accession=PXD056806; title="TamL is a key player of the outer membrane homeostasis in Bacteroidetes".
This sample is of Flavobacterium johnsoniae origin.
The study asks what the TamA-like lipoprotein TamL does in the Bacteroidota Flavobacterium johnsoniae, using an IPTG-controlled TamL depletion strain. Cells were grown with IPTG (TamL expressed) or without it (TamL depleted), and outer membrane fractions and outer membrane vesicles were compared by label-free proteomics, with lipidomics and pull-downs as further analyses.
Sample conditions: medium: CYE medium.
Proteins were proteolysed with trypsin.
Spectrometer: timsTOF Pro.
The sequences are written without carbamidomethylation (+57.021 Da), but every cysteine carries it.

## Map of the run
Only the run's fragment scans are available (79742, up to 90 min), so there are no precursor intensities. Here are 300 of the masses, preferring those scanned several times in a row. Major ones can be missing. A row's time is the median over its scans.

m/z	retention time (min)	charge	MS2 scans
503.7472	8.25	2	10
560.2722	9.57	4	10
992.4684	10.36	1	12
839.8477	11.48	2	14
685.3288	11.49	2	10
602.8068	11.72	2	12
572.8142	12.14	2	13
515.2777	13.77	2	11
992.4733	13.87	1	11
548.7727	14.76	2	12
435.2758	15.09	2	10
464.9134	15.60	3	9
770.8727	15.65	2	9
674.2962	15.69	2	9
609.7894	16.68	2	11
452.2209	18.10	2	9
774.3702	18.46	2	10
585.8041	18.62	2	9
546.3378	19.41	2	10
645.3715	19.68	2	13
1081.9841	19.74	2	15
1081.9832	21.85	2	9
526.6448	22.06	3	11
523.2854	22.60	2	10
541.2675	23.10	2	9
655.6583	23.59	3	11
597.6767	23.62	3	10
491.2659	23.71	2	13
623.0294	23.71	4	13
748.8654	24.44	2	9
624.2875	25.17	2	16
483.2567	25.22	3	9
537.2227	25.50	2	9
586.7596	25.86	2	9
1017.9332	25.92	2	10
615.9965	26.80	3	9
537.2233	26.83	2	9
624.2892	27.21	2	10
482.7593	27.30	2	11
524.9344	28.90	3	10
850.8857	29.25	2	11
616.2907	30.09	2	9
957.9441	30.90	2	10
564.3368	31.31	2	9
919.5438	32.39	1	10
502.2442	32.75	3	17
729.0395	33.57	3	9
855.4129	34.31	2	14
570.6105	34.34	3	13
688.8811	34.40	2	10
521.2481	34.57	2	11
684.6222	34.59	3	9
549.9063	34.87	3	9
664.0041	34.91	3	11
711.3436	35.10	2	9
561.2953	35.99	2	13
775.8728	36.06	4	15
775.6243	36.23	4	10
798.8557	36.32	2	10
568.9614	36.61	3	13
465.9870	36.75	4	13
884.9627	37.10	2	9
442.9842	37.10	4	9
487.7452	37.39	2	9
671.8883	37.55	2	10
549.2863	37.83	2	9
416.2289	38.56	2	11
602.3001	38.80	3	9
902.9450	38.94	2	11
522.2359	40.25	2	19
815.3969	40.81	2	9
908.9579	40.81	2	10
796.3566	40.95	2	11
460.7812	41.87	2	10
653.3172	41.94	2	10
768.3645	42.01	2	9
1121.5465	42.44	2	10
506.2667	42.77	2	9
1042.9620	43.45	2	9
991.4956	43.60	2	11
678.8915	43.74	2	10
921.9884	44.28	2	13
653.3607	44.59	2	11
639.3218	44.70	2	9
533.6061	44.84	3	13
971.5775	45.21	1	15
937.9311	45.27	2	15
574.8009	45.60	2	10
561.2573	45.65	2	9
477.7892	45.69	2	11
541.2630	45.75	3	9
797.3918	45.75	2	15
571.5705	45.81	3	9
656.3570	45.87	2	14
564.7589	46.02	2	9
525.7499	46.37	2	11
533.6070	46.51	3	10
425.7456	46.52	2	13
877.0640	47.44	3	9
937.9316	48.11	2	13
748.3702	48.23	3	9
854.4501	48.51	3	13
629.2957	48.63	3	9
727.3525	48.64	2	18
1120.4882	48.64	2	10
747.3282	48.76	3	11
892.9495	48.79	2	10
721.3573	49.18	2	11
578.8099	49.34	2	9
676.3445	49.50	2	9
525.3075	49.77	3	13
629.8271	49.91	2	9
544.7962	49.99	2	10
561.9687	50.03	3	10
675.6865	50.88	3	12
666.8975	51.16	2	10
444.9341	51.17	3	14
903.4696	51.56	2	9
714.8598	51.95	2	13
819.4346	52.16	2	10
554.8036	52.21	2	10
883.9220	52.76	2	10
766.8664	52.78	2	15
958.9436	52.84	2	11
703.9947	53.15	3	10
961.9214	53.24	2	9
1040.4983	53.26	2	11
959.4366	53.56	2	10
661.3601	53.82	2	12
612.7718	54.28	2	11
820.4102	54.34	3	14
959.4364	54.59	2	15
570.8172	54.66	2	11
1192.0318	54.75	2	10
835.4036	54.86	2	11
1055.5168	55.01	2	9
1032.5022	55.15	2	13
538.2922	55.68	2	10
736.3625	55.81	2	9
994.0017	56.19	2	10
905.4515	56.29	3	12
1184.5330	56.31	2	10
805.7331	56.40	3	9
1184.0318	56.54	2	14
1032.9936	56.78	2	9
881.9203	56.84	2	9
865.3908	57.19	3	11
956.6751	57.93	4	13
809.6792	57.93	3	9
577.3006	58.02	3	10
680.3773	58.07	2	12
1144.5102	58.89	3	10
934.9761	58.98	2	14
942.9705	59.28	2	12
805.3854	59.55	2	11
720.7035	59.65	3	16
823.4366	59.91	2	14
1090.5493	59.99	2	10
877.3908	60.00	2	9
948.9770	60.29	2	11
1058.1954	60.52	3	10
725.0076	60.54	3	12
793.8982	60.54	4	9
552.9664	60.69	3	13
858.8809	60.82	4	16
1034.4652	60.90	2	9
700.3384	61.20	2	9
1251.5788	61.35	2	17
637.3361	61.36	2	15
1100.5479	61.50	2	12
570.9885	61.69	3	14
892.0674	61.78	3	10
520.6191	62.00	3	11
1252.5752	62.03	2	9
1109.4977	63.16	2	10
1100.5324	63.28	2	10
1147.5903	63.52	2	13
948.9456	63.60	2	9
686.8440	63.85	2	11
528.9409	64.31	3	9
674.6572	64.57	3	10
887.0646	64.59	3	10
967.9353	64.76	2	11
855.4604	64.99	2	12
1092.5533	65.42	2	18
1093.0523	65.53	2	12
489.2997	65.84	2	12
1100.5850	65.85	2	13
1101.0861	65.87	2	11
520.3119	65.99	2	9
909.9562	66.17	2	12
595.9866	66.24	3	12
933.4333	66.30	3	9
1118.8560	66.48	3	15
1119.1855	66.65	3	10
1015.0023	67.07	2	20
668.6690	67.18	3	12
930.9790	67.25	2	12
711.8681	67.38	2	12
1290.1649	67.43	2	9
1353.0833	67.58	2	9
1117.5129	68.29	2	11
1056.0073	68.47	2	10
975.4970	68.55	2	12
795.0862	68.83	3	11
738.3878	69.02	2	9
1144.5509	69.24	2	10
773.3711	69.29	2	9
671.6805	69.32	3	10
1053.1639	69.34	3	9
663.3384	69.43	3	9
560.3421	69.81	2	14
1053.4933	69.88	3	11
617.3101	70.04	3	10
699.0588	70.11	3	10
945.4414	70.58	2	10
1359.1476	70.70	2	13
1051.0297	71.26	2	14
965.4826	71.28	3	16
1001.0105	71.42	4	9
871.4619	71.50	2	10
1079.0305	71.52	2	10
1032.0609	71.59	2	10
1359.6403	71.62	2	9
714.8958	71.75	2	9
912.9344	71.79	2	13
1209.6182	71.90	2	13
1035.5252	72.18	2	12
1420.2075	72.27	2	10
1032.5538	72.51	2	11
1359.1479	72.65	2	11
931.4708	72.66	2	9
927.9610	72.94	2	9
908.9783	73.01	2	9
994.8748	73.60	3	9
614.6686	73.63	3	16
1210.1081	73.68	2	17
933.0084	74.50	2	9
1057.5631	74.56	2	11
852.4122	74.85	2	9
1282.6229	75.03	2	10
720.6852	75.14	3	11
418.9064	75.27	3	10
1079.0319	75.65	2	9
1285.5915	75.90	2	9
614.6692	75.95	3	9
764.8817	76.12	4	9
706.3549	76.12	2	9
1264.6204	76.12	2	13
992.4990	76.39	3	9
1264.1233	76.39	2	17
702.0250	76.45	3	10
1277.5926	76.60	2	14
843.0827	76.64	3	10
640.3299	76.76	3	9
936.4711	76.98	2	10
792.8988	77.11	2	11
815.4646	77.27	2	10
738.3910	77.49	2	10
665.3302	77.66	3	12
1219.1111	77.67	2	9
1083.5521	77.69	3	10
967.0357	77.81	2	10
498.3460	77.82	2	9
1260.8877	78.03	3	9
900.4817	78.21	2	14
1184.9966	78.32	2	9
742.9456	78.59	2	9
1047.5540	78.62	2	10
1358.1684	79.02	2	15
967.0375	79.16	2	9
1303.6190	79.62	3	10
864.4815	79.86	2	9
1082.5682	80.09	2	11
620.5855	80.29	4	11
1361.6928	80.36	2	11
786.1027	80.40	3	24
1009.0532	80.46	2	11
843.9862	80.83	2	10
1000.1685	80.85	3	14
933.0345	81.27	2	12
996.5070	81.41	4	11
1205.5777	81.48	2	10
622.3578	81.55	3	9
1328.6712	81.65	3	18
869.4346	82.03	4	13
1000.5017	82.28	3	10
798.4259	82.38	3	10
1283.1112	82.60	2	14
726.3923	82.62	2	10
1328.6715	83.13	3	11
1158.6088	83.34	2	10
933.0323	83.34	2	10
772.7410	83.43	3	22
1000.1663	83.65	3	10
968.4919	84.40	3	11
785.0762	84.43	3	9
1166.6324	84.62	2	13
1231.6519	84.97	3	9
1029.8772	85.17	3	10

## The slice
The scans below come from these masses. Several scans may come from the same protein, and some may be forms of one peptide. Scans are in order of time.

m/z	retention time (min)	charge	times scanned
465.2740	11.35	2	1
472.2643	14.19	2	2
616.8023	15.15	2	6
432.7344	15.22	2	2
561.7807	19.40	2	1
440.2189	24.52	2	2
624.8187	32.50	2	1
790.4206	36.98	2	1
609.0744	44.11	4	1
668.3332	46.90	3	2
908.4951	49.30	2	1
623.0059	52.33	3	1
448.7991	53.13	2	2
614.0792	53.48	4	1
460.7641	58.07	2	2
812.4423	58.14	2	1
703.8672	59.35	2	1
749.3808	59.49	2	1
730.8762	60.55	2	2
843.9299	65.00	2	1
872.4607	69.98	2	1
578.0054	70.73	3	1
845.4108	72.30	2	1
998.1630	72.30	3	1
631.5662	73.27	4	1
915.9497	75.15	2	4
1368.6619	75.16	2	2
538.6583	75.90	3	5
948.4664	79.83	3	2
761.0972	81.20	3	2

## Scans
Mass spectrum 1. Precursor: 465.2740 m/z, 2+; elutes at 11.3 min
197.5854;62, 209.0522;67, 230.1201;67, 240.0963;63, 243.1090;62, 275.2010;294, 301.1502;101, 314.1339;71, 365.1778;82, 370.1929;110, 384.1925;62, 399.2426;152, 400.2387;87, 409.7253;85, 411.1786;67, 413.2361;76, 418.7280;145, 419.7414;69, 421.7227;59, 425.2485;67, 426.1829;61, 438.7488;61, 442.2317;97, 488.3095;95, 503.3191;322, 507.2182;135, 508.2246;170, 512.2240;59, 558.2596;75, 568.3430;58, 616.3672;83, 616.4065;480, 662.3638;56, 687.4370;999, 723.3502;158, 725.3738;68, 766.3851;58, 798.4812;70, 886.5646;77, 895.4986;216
Top hit: NQAIDIKK [45%]; else other [55%]
Peaks accounted for: y6 = 687.4370 | y5 = 616.4065 | y4 = 503.3191 | y7-H2O^2+ = 399.2426 | int AIDI = 413.2361 | y7-NH3 = 798.4812 | b2 = 243.1090

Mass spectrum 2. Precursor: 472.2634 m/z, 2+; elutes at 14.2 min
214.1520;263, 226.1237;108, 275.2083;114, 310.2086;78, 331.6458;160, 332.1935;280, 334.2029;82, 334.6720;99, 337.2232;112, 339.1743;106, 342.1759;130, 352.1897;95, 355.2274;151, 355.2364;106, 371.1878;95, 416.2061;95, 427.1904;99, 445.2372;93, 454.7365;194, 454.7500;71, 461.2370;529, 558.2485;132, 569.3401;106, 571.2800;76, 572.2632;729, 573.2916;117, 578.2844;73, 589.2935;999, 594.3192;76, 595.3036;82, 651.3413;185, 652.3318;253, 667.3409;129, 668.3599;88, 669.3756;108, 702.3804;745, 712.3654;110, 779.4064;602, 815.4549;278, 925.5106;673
Top hit: QLLQEGQK [99%]
Peaks accounted for: y5 = 589.2935 | y6 = 702.3804 | y5-NH3 = 572.2632 | b7-H2O = 779.4064 | y4 = 461.2370 | y3 = 332.1935 | y7 = 815.4549 | a2 = 214.1520 | b6-NH3 = 652.3318 | b6-H2O = 651.3413 | b3-H2O = 337.2232 | b3 = 355.2364 | b5-NH3 = 595.3036 | y5-H2O = 571.2800 | b5-H2O = 594.3192

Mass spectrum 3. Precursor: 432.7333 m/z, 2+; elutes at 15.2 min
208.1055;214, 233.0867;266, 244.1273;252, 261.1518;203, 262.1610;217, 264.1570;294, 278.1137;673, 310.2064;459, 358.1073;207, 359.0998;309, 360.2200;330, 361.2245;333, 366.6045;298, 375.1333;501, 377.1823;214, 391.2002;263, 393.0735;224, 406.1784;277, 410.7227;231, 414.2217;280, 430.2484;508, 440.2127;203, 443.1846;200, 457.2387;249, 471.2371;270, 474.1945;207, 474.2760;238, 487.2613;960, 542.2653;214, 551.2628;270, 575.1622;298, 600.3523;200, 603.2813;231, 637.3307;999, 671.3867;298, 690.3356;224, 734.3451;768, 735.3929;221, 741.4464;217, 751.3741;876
Top hit: LNYNVNK [90%]
Peaks accounted for: y5 = 637.3307 | y6 = 751.3741 | y6-NH3 = 734.3451 | y3 = 360.2200 | b3 = 391.2002 | y2-NH3 = 244.1273 | y4-NH3 = 457.2387 | y4 = 474.2760 | int YNV = 377.1823 | y2 = 261.1518

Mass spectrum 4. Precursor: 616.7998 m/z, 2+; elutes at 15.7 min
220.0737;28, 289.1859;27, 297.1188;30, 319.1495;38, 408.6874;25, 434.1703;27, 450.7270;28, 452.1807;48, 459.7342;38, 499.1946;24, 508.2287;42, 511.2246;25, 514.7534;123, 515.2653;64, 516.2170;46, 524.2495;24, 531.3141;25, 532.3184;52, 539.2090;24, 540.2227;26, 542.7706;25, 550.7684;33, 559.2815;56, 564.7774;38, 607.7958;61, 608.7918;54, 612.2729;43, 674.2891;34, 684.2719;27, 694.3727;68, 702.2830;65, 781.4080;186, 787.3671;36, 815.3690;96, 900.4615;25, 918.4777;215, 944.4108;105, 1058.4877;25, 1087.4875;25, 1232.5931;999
Top hit: DAQHSYIEAAK [99%]
Peaks accounted for: parent = 1232.5931 | y8 = 918.4777 | y7 = 781.4080 | y9-H2O^2+ = 514.7534 | b8 = 944.4108 | b7 = 815.3690 | y6 = 694.3727 | b6 = 702.2830 | parent-H2O^2+ = 607.7958 | y10^2+ = 559.2815 | b4 = 452.1807 | int QHSY = 516.2170 | b9^2+ = 508.2287 | y8^2+ = 459.7342 | a7 = 787.3671 | a6 = 674.2891 | y10-NH3^2+ = 550.7684 | b3-H2O = 297.1188 | y8-H2O^2+ = 450.7270 | y3 = 289.1859 | b6-H2O = 684.2719 | b4-H2O = 434.1703 | y5 = 531.3141 | y8-H2O = 900.4615

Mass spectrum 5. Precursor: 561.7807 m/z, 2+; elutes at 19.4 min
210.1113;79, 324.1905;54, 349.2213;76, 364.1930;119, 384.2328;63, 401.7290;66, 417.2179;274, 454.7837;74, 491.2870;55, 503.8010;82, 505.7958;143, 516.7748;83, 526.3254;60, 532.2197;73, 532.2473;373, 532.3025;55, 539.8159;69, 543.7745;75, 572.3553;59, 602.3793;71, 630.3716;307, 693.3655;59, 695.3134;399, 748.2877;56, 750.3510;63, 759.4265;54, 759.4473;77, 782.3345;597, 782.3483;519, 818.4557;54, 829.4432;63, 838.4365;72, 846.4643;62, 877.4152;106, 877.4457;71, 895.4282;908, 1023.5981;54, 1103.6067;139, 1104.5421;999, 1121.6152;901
Top hit: QVLSYDNQR [99%]
Peaks accounted for: y7 = 895.4282 | y6 = 782.3483 | y5 = 695.3134 | y4 = 532.2473 | y3 = 417.2179 | y7-H2O = 877.4152 | b3-NH3 = 324.1905

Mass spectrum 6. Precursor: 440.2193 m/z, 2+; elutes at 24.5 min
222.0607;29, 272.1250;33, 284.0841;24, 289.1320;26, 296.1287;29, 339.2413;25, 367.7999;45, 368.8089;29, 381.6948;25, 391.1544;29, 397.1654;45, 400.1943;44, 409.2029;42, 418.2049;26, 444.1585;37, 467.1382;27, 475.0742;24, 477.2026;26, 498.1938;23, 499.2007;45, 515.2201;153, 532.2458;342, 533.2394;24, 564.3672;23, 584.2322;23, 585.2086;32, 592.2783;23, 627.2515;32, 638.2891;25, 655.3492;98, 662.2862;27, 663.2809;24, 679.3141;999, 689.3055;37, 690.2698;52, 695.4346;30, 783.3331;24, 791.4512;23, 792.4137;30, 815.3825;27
Top hit: SLFNENR [99%]
Peaks accounted for: y5 = 679.3141 | y4 = 532.2458 | y4-NH3 = 515.2201 | y3-H2O = 400.1943 | y6 = 792.4137 | y5-NH3 = 662.2862 | y3 = 418.2049

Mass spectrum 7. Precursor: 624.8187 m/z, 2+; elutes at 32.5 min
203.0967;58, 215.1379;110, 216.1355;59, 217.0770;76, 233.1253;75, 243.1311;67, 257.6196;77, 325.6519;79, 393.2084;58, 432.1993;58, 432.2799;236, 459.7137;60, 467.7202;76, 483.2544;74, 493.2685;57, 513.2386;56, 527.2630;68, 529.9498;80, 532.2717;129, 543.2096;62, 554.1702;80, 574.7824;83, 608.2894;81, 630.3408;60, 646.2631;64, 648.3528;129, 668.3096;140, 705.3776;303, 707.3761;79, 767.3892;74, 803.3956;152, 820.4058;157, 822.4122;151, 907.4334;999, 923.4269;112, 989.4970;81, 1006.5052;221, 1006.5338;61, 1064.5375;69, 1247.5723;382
Top hit: ELVSN(+0.98)GTDATLK [99%]
Peaks accounted for: y9 = 907.4334 | y7 = 705.3776 | y4 = 432.2799 | y10 = 1006.5052 | y8 = 820.4058 | y6 = 648.3528 | a2 = 215.1379 | b2 = 243.1311 | y6-H2O = 630.3408

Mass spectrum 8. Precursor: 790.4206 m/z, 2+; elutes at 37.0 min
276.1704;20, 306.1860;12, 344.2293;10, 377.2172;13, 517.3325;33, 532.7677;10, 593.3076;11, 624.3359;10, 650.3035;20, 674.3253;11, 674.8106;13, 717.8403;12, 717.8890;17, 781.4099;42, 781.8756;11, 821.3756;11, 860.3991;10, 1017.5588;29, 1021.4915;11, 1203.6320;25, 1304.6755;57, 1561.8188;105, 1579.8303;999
Top hit: FKTGESGNIEVISAK [90%]
Peaks accounted for: parent = 1579.8303 | y13 = 1304.6755 | parent-H2O^2+ = 781.4099 | y5 = 517.3325 | y10 = 1017.5588 | y12 = 1203.6320 | b6 = 650.3035 | b2 = 276.1704 | b3 = 377.2172 | y12-H2O^2+ = 593.3076 | b8 = 821.3756

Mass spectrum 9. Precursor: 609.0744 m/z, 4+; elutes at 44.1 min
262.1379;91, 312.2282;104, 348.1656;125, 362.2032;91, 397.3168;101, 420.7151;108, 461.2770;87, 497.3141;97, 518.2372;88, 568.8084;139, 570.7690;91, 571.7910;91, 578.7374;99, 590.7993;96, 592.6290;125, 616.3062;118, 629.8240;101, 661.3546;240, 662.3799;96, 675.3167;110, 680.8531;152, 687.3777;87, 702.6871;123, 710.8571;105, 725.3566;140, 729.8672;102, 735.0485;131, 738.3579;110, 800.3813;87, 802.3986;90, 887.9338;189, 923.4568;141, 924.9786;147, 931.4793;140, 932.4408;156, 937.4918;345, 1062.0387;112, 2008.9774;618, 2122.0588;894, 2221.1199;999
Top hit: LVVLYAGNKDAQHSYIEAAKDK [99%]
Peaks accounted for: y20 = 2221.1199 | y19 = 2122.0588 | y18 = 2008.9774 | y8 = 937.4918 | y6 = 661.3546 | y16^2+ = 887.9338 | y12^2+ = 680.8531 | y17^2+ = 923.4568 | y13^2+ = 738.3579 | b3 = 312.2282 | y2 = 262.1379 | y14^2+ = 802.3986 | y4 = 461.2770

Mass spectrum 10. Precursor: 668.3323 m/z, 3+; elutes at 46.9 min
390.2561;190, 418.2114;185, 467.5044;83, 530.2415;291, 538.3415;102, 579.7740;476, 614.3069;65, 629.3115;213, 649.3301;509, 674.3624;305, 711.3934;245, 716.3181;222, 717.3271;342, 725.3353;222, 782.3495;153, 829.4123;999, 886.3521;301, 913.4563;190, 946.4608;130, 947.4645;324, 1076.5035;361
Top hit: FKEINEANEVLSNPENR [90%]
Peaks accounted for: y7 = 829.4123 | y6 = 716.3181 | y5 = 629.3115 | y3 = 418.2114 | b8 = 946.4608

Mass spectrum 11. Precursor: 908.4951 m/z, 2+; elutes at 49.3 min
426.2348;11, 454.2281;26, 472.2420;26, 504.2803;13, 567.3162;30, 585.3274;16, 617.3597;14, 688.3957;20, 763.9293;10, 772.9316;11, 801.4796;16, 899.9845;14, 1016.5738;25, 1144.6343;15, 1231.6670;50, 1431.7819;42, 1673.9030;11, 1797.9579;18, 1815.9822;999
Top hit: AAEISISQSQLALDKNK [99%]
Peaks accounted for: parent = 1815.9822 | y11 = 1231.6670 | y13 = 1431.7819 | b6-H2O = 567.3162 | b5-H2O = 454.2281 | b5 = 472.2420 | y9 = 1016.5738 | y6 = 688.3957 | b6 = 585.3274 | y7 = 801.4796 | y10 = 1144.6343 | parent-NH3^2+ = 899.9845 | y5 = 617.3597 | y4 = 504.2803 | y15 = 1673.9030 | y14^2+ = 772.9316 | y14-H2O^2+ = 763.9293

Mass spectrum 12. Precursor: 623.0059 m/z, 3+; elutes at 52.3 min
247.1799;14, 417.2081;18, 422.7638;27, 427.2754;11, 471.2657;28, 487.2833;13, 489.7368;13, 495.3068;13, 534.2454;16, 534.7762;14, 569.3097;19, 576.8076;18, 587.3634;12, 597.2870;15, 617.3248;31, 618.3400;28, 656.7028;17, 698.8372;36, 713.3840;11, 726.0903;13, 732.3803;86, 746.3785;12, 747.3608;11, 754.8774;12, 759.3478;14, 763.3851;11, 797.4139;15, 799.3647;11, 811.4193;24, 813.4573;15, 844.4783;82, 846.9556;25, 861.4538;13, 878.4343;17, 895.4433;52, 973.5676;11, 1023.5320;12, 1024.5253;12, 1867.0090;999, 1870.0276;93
Top hit: SRLNFNYKQEDLIVK [99%]
Peaks accounted for: parent = 1867.0090 | b6 = 732.3803 | y7 = 844.4783 | b7 = 895.4433 | parent-NH3^3+ = 617.3248 | b4 = 471.2657 | b5 = 618.3400 | b13^2+ = 811.4193 | b12^2+ = 754.8774 | b8 = 1023.5320

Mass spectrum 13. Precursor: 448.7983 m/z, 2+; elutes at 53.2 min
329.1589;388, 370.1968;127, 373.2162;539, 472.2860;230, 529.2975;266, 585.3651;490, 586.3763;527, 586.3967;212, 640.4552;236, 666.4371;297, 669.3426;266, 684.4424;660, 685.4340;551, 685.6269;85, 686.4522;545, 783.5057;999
Top hit: IVVLVPTR [99%]
Peaks accounted for: y7 = 783.5057 | y6 = 684.4424 | y3 = 373.2162 | y5 = 585.3651 | y6-H2O = 666.4371 | y4 = 472.2860

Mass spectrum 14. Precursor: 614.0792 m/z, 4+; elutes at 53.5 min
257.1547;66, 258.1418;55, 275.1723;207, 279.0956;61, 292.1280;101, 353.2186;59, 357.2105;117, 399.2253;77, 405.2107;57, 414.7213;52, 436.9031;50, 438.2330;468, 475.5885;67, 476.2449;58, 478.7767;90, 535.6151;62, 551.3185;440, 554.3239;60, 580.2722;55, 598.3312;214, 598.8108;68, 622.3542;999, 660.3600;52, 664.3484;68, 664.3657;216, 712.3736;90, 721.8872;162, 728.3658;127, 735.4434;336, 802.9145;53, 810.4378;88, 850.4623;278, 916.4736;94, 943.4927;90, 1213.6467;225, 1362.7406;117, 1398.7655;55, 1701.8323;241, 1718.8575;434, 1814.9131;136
Top hit: VKEIETQKEQLNYDLAIYQK [99%]
Peaks accounted for: y5 = 622.3542 | y3 = 438.2330 | y4 = 551.3185 | b14 = 1718.8575 | y6 = 735.4434 | y7 = 850.4623 | b14-NH3 = 1701.8323 | b10 = 1213.6467 | b10-H2O^2+ = 598.3312 | y2 = 275.1723 | b15-NH3 = 1814.9131 | b3 = 357.2105 | int YQ = 292.1280 | b15^2+ = 916.4736 | b12-NH3^2+ = 712.3736 | b16-NH3^2+ = 943.4927 | b8^2+ = 478.7767 | b7-H2O = 810.4378 | b10-NH3^2+ = 598.8108 | int YD = 279.0956 | int IYQ = 405.2107 | y2-NH3 = 258.1418 | b7^2+ = 414.7213

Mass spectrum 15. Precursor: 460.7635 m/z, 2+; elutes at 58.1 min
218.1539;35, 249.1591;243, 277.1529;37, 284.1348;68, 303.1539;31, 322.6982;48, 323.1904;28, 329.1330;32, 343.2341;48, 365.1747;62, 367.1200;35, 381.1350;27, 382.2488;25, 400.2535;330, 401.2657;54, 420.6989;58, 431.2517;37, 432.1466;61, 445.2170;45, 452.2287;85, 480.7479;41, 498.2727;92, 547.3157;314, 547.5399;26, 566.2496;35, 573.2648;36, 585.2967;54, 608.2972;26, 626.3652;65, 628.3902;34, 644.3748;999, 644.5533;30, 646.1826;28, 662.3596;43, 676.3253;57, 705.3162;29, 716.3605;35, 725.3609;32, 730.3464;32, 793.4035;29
Top hit: YLPFGPVK [99%]
Peaks accounted for: y6 = 644.3748 | y4 = 400.2535 | y5 = 547.3157 | a2 = 249.1591 | int PFGPV = 498.2727 | y3 = 343.2341 | y6^2+ = 322.6982 | b2 = 277.1529

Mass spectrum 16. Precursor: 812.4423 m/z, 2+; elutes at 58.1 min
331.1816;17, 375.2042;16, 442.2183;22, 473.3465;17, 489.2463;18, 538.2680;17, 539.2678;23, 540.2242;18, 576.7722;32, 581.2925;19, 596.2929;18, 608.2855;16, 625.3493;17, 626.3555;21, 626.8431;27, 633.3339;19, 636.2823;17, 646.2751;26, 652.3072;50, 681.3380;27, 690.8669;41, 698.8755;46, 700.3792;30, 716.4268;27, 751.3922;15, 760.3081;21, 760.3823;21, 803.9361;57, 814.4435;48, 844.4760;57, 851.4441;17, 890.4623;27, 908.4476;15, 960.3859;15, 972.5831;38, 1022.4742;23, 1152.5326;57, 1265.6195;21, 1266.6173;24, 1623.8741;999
Compared with scan 12, the neutral mass is about 243.13 Da lighter. Shared peaks include that scan's y7. Shifted by that mass: that scan's b5 to 375.2042 (b3 here), b6 to 489.2463 (b4 here), b7 to 652.3072 (b5 here).
Top hit: LNFNYKQEDLIVK [99%]
Peaks accounted for: parent = 1623.8741 | y7 = 844.4760 | parent-NH3^2+ = 803.9361 | b9 = 1152.5326 | b5 = 652.3072 | y11^2+ = 698.8755 | y8 = 972.5831 | b9^2+ = 576.7722 | b11-NH3^2+ = 681.3380 | y6 = 716.4268 | b7-H2O = 890.4623 | b10 isotope = 1266.6173 | b10 = 1265.6195 | b4 = 489.2463 | y10^2+ = 625.3493 | b3 = 375.2042 | b7 = 908.4476

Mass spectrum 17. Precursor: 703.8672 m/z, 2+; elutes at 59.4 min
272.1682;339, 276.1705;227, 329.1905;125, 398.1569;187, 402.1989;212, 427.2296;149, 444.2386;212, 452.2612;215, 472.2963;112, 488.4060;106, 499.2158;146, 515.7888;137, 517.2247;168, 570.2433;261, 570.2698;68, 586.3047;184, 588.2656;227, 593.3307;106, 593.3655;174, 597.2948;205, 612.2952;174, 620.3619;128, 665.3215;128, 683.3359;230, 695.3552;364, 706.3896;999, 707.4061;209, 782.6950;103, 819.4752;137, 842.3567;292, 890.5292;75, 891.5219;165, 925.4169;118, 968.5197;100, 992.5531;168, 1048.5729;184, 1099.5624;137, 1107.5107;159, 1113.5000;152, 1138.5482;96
Top hit: ADATGTAISFVTPR [90%]
Peaks accounted for: y6 = 706.3896 | parent-NH3^2+ = 695.3552 | y2 = 272.1682 | b7-H2O = 570.2433 | b8-H2O = 683.3359 | b7 = 588.2656 | y10 = 1048.5729 | b6 = 517.2247 | b6-H2O = 499.2158 | y10-H2O^2+ = 515.7888 | y7 = 819.4752 | y4 = 472.2963

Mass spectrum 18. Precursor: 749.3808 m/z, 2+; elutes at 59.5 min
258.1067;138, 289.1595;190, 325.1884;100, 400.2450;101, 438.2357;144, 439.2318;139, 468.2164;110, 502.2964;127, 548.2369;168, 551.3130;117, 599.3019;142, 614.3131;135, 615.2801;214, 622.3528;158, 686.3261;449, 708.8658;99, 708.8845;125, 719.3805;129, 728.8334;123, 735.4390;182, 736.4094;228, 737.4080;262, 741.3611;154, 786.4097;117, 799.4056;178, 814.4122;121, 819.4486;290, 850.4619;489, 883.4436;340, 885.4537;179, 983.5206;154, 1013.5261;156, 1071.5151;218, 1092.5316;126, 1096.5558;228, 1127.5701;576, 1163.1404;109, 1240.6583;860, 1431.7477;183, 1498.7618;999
Relative to scan 14, the neutral mass is about 955.54 Da lighter. Recurring here: scan 14's y3, y4, y5, y6 and y7. Moved by the same mass: that scan's b10 to 258.1067 (b2 here).
Top hit: EQLNYDLAIYQK [99%]
Peaks accounted for: y10 = 1240.6583 | y9 = 1127.5701 | y7 = 850.4619 | y6 = 735.4390 | y5 = 622.3528 | y8 = 1013.5261 | y3 = 438.2357 | b2 = 258.1067 | y4 = 551.3130
Looks chimeric with: DALTNVM(+15.99)PHVEVR (2+), giving y4 = 502.2964 | b6 = 614.3131 | y6 = 736.4094 | y7 = 883.4436 | y9 = 1096.5558

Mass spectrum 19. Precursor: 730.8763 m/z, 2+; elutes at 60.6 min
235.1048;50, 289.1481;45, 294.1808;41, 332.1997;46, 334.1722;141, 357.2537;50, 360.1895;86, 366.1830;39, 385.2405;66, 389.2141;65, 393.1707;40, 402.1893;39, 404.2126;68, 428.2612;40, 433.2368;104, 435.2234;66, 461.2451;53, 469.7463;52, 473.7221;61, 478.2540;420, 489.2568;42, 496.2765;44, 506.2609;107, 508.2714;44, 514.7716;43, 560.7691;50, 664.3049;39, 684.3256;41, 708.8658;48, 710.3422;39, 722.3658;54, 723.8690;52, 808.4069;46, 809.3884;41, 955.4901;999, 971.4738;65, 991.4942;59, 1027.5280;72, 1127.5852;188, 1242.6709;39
Top hit: YGLTAPQSFSYVK [90%]
Peaks accounted for: y8 = 955.4901 | y8^2+ = 478.2540 | y10 = 1127.5852 | b3 = 334.1722 | b5 = 506.2609 | b4 = 435.2234 | parent-NH3^2+ = 722.3658 | y4 = 496.2765

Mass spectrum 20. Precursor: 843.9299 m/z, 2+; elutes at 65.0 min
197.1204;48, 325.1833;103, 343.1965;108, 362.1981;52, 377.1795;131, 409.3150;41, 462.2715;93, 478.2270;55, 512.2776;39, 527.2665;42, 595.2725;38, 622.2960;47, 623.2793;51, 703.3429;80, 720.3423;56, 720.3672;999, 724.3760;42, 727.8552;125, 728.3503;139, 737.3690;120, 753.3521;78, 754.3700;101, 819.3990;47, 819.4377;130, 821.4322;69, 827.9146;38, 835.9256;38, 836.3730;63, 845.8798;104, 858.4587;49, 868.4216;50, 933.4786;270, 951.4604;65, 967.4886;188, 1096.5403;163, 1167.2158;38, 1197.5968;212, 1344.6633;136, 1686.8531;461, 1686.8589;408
Top hit: ITQFTYNVPNFNTK [99%]
Peaks accounted for: y6 = 720.3672 | parent = 1686.8531 | y8 = 933.4786 | y10 = 1197.5968 | b8 = 967.4886 | y9 = 1096.5403 | y12-NH3^2+ = 728.3503 | y11 = 1344.6633 | int TQF = 377.1795 | y7 = 819.4377 | y12-H2O^2+ = 727.8552 | b3 = 343.1965 | b3-H2O = 325.1833 | b6 = 754.3700 | y6-NH3 = 703.3429 | int TQFT = 478.2270 | y3 = 362.1981 | b7 = 868.4216

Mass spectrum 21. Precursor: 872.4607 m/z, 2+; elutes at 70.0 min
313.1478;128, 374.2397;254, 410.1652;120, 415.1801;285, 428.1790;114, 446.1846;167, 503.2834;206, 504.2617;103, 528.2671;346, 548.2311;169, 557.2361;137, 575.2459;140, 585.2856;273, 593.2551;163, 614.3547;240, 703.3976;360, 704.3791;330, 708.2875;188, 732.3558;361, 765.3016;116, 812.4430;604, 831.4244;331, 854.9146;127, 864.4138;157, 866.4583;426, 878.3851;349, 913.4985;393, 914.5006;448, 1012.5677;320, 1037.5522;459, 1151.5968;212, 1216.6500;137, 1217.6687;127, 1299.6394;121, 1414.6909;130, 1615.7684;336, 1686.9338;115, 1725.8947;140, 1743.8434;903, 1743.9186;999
Top hit: AVDELGFVTPTPIQEK [90%]
Peaks accounted for: parent = 1743.9186 | y7 = 812.4430 | y8 isotope = 914.5006 | y8 = 913.4985 | b7 = 732.3558 | b5 = 528.2671 | b8 = 831.4244 | y9 = 1012.5677 | b4 = 415.1801 | b6 = 585.2856 | y5 = 614.3547 | y11 = 1216.6500
Looks chimeric with: GATTDFDGLYSIEVQK (2+), giving y3 = 374.2397 | b5 = 446.1846 | y4 = 503.2834 | b6 = 593.2551 | y6 = 703.3976 | b7 = 708.2875 | b8 = 765.3016 | y7 = 866.4583 | b9 = 878.3851 | y10 = 1151.5968

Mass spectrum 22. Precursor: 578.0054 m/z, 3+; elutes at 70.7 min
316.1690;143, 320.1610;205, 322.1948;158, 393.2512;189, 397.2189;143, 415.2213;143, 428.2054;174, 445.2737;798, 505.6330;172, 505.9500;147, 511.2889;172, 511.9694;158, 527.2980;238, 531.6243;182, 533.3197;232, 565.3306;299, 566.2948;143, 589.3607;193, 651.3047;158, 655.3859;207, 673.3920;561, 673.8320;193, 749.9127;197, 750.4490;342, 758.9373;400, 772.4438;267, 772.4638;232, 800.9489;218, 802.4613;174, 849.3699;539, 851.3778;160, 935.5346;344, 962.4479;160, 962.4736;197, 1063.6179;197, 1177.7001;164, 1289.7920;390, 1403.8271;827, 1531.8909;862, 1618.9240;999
Top hit: LSQNLLKGEALTAFVK [99%]
Peaks accounted for: y15 = 1618.9240 | y14 = 1531.8909 | y13 = 1403.8271 | y12 = 1289.7920 | y9 = 935.5346 | y5 = 565.3306 | y15-H2O^2+ = 800.9489 | int TAF = 320.1610 | y10 = 1063.6179 | y3 = 393.2512 | int EALT = 415.2213

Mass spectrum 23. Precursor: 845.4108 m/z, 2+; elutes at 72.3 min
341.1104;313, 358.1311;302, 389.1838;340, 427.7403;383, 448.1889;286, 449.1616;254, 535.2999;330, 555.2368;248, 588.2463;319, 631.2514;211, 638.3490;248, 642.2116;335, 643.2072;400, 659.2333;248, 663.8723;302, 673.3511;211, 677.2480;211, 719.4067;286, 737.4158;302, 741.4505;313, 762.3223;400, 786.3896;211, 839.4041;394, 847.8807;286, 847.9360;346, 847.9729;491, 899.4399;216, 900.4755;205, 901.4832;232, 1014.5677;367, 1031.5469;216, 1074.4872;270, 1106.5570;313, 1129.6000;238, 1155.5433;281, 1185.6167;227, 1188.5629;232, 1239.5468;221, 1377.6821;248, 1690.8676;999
Top hit: DNQFGDLYVTYNLK [90%]
Peaks accounted for: b3-NH3 = 341.1104 | b3 = 358.1311 | y6 = 737.4158 | y6-H2O = 719.4067 | y5 = 638.3490 | b6-H2O = 659.2333 | y7 isotope = 901.4832 | y10 = 1185.6167 | b6 = 677.2480 | y7 = 900.4755

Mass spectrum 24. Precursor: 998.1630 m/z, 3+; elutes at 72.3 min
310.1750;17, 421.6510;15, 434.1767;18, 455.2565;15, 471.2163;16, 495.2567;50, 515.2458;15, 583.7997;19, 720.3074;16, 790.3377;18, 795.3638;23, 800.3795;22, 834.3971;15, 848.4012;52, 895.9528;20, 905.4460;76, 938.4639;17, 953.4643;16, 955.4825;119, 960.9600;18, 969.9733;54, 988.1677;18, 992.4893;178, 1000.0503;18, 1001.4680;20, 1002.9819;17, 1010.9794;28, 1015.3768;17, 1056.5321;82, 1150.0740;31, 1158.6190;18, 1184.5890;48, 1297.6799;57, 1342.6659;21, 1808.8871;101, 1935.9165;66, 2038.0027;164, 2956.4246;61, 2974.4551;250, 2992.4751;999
Top hit: QKLDFGGAYNSTAENVLQTPYTVANYK [60%]; else other [40%]
Peaks accounted for: parent = 2992.4751 | parent-NH3^3+ = 992.4893 | b19 = 2038.0027 | y8 = 955.4825 | b17 = 1808.8871 | y9 = 1056.5321 | y11 = 1297.6799 | b16^2+ = 848.4012 | y4 = 495.2567 | y10 = 1184.5890 | b19-NH3^2+ = 1010.9794 | b8-NH3 = 800.3795 | y10-H2O^2+ = 583.7997 | y2 = 310.1750 | y8-NH3 = 938.4639

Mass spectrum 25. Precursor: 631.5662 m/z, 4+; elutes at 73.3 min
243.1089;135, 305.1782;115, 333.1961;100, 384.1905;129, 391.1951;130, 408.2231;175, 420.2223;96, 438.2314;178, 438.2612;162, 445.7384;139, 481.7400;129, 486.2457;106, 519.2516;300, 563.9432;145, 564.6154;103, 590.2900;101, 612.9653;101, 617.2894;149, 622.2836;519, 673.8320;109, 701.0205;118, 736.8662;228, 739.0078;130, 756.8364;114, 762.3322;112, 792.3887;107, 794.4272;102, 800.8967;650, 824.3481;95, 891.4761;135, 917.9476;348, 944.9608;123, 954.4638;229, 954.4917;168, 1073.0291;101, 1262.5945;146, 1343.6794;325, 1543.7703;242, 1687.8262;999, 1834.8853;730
Top hit: YINQVAFSGAEEFLDKYKDSAK [90%]
Peaks accounted for: y15 = 1687.8262 | y16 = 1834.8853 | y14^2+ = 800.8967 | y16^2+ = 917.9476 | y11 = 1343.6794 | b4 = 519.2516 | y13 = 1543.7703 | y12^2+ = 736.8662 | y8 = 954.4917 | int NQ = 243.1089 | b3 = 391.1951 | y17-NH3^2+ = 944.9608 | y3 = 305.1782 | y14-NH3^2+ = 792.3887

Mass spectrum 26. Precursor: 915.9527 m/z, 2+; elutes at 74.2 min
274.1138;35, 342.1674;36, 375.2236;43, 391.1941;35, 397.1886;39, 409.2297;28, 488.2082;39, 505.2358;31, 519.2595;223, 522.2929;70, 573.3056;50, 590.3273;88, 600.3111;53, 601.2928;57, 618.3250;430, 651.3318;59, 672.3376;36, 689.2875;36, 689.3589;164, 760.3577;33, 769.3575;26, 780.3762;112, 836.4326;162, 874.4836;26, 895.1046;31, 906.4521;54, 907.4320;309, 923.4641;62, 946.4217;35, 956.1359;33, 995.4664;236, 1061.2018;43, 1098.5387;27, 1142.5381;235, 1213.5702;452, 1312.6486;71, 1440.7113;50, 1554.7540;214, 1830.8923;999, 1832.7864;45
Against scan 25, the neutral mass is about 692.34 Da lighter. Shared peaks include that scan's b3 and b4. Moved by the same mass: that scan's y11 to 651.3318 (y5 here), y15 to 995.4664 (y9 here), y16 to 1142.5381 (y10 here).
Top hit: YINQVAFSGAEEFLDK [99%]
Peaks accounted for: parent = 1830.8923 | y11 = 1213.5702 | b5 = 618.3250 | parent-NH3^2+ = 907.4320 | y9 = 995.4664 | y10 = 1142.5381 | b4 = 519.2595 | y14 = 1554.7540 | b6 = 689.3589 | b7 = 836.4326 | y6 = 780.3762 | a5 = 590.3273 | y12 = 1312.6486 | y4 = 522.2929 | b8 = 923.4641 | y5 = 651.3318 | b5-NH3 = 601.2928 | b8-NH3 = 906.4521 | b5-H2O = 600.3111 | y13 = 1440.7113 | y3 = 375.2236 | b6-NH3 = 672.3376 | b3 = 391.1941 | y14-NH3^2+ = 769.3575

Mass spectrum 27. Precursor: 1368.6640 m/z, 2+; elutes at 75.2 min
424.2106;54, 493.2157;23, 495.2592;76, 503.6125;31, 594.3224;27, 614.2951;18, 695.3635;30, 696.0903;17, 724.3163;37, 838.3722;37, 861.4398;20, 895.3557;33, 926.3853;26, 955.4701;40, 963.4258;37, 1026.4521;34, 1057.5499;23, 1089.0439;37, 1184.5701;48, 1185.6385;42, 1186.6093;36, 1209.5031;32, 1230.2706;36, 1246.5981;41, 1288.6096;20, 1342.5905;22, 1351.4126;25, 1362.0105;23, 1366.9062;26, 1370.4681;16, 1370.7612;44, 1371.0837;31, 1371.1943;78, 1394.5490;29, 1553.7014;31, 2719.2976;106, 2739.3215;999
Top hit: LDFGGAYNSTAENVLQTPYTVANYK [90%]
Peaks accounted for: y4 = 495.2592 | y3 = 424.2106 | y10 = 1184.5701 | y8 = 955.4701 | b7 = 724.3163 | b8 = 838.3722 | b10 = 1026.4521 | b12-NH3 = 1209.5031 | y6 = 695.3635 | y5 = 594.3224

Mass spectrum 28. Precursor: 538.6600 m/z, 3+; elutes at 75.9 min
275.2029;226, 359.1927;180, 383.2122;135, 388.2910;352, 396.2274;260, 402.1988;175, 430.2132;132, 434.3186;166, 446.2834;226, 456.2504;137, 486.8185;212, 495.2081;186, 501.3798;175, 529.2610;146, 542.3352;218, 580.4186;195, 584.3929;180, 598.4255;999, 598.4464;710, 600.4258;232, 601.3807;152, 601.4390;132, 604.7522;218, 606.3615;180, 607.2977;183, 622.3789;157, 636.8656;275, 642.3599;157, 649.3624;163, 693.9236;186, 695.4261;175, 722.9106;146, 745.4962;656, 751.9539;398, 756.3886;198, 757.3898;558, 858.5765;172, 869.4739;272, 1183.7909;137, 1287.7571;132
Top hit: INVSVENIFPLIKK [99%]
Peaks accounted for: y5 = 598.4255 | y6 = 745.4962 | y3 = 388.2910 | b8 = 869.4739 | b4-H2O = 396.2274 | y2 = 275.2029 | y9-H2O^2+ = 542.3352 | y8^2+ = 486.8185 | b7 = 756.3886 | y12^2+ = 693.9236 | y4 = 501.3798 | y7 = 858.5765 | y11 = 1287.7571

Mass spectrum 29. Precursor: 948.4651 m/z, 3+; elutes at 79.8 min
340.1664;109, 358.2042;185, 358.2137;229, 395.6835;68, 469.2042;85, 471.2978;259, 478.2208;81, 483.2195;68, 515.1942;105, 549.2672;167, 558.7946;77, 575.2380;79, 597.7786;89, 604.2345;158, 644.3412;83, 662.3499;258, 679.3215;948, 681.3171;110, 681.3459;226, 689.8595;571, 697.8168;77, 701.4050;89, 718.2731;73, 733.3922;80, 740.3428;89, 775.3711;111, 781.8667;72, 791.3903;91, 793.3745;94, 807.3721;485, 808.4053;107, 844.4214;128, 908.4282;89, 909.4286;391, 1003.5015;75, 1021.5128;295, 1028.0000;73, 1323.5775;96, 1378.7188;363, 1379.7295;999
Top hit: AYSVQLEAMDSQAAPFIITQPEFMR [90%]
Peaks accounted for: y5 = 679.3215 | y11^2+ = 689.8595 | y6 = 807.3721 | y11 = 1378.7188 | y8 = 1021.5128 | int PFII = 471.2978 | b6 = 662.3499 | int PFI = 358.2137 | y11-NH3^2+ = 681.3459 | b5 = 549.2672 | b8-H2O = 844.4214 | y5^2+ = 340.1664 | b12 = 1323.5775 | b7 = 791.3903 | y7 = 908.4282 | b6-H2O = 644.3412 | y9-H2O^2+ = 558.7946 | y8-H2O = 1003.5015 | y6-NH3^2+ = 395.6835

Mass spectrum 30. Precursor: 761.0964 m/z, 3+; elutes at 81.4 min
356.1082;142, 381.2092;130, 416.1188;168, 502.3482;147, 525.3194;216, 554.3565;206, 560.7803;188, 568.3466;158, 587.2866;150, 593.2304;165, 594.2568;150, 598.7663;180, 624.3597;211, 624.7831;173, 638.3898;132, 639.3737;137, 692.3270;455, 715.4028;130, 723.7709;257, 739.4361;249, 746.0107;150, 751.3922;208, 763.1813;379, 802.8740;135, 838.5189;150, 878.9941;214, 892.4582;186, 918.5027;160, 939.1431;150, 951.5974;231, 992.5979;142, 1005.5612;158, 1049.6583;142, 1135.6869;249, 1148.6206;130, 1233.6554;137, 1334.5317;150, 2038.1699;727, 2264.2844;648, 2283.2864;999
Top hit: DKGYEVLLLDSPIISHLIQK [90%]
Peaks accounted for: y18 = 2038.1699 | b6 = 692.3270 | y10 = 1135.6869 | y8 = 951.5974 | b8 = 918.5027 | y10^2+ = 568.3466 | y7 = 838.5189 | b11 = 1233.6554 | y5 = 638.3898

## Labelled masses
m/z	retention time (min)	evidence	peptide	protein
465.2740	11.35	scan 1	NQAIDIKK (only a guess)	Outer membrane protein TolC (A0A1M5MND3), if the peptide is right
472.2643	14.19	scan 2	QLLQEGQK	Alginate export (A0A1M5ILD4)
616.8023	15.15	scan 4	DAQHSYIEAAK	Heat shock protein Hsp90 (A5FND0)
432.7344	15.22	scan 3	LNYNVNK	Alginate export (A0A1M5ILD4)
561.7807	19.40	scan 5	QVLSYDNQR	Alginate export (A0A1M5ILD4)
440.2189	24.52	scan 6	SLFNENR	Heat shock protein Hsp90 (A5FND0)
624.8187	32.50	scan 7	ELVSN(+0.98)GTDATLK	Heat shock protein Hsp90 (A5FND0)
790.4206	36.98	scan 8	FKTGESGNIEVISAK	Outer membrane protein TolC (A0A1M5MND3)
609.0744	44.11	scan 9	LVVLYAGNKDAQHSYIEAAKDK	Heat shock protein Hsp90 (A5FND0)
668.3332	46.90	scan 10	FKEINEANEVLSNPENR	Chaperone DnaJ domain protein (A5FHB1)
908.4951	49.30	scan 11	AAEISISQSQLALDKNK	Outer membrane protein TolC (A0A1M5MND3)
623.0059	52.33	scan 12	SRLNFNYKQEDLIVK	Alginate export (A0A1M5ILD4)
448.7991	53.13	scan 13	IVVLVPTR	ATP-dependent RNA helicase RhlE (A0A1M5P2R2)
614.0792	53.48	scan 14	VKEIETQKEQLNYDLAIYQK	Outer membrane protein TolC (A0A1M5MND3)
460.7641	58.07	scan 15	YLPFGPVK	L-proline dehydrogenase (A0A1M6TKJ6)
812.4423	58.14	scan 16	LNFNYKQEDLIVK	Alginate export (A0A1M5ILD4)
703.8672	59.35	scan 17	ADATGTAISFVTPR	ATP-dependent RNA helicase RhlE (A0A1M5P2R2)
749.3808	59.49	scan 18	EQLNYDLAIYQK	Outer membrane protein TolC (A0A1M5MND3)
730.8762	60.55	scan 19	YGLTAPQSFSYVK	ASCH domain-containing protein (A5FDQ4)
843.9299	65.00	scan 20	ITQFTYNVPNFNTK	ATP-dependent RNA helicase RhlE (A0A1M5P2R2)
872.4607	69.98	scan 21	AVDELGFVTPTPIQEK	ATP-dependent RNA helicase RhlE (A0A1M5P2R2)
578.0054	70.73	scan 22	LSQNLLKGEALTAFVK	Heat shock protein Hsp90 (A5FND0)
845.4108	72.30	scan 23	DNQFGDLYVTYNLK	Chaperone DnaJ domain protein (A5FHB1)
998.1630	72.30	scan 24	QKLDFGGAYNSTAENVLQTPYTVANYK (uncertain)	Alginate export (A0A1M5ILD4), if the peptide is right
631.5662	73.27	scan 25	YINQVAFSGAEEFLDKYKDSAK	Heat shock protein Hsp90 (A5FND0)
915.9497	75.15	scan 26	YINQVAFSGAEEFLDK	Heat shock protein Hsp90 (A5FND0)
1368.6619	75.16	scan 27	LDFGGAYNSTAENVLQTPYTVANYK	Alginate export (A0A1M5ILD4)
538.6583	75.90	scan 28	INVSVENIFPLIKK	Heat shock protein Hsp90 (A5FND0)
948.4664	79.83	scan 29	AYSVQLEAMDSQAAPFIITQPEFMR	Heat shock protein Hsp90 (A5FND0)
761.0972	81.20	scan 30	DKGYEVLLLDSPIISHLIQK	Heat shock protein Hsp90 (A5FND0)

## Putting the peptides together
- Scans 2, 3, 5, 12, 16 and 27: 6 peptides of Alginate export (SAMN05444388_102158, A0A1M5ILD4). These scans cover residues 41-48, 57-71, 116-124, 152-176 and 324-330 of its 419 residues. Scan 24 may belong here too.
- Scans 4, 6, 7, 9, 22, 25, 26, 28, 29 and 30: 10 peptides of Heat shock protein Hsp90 (Fjoh_0260, A5FND0). These scans cover residues 6-19, 31-42, 89-110, 364-370, 432-471, 522-546 and 605-620 of its 627 residues.
- Scans 8, 11, 14 and 18: 4 peptides of Outer membrane protein TolC (SAMN05444388_104238, A0A1M5MND3). These scans cover residues 172-186, 189-208 and 307-323 of its 412 residues. Scan 1 may belong here too.
- Scans 10 and 23: 2 peptides of Chaperone DnaJ domain protein (Fjoh_2374, A5FHB1). These scans cover residues 47-63 and 270-283 of its 306 residues.
- Scans 13, 17, 20 and 21: 4 peptides of ATP-dependent RNA helicase RhlE (SAMN05444388_105196, A0A1M5P2R2). These scans cover residues 16-31, 74-81, 216-229 and 338-351 of its 450 residues.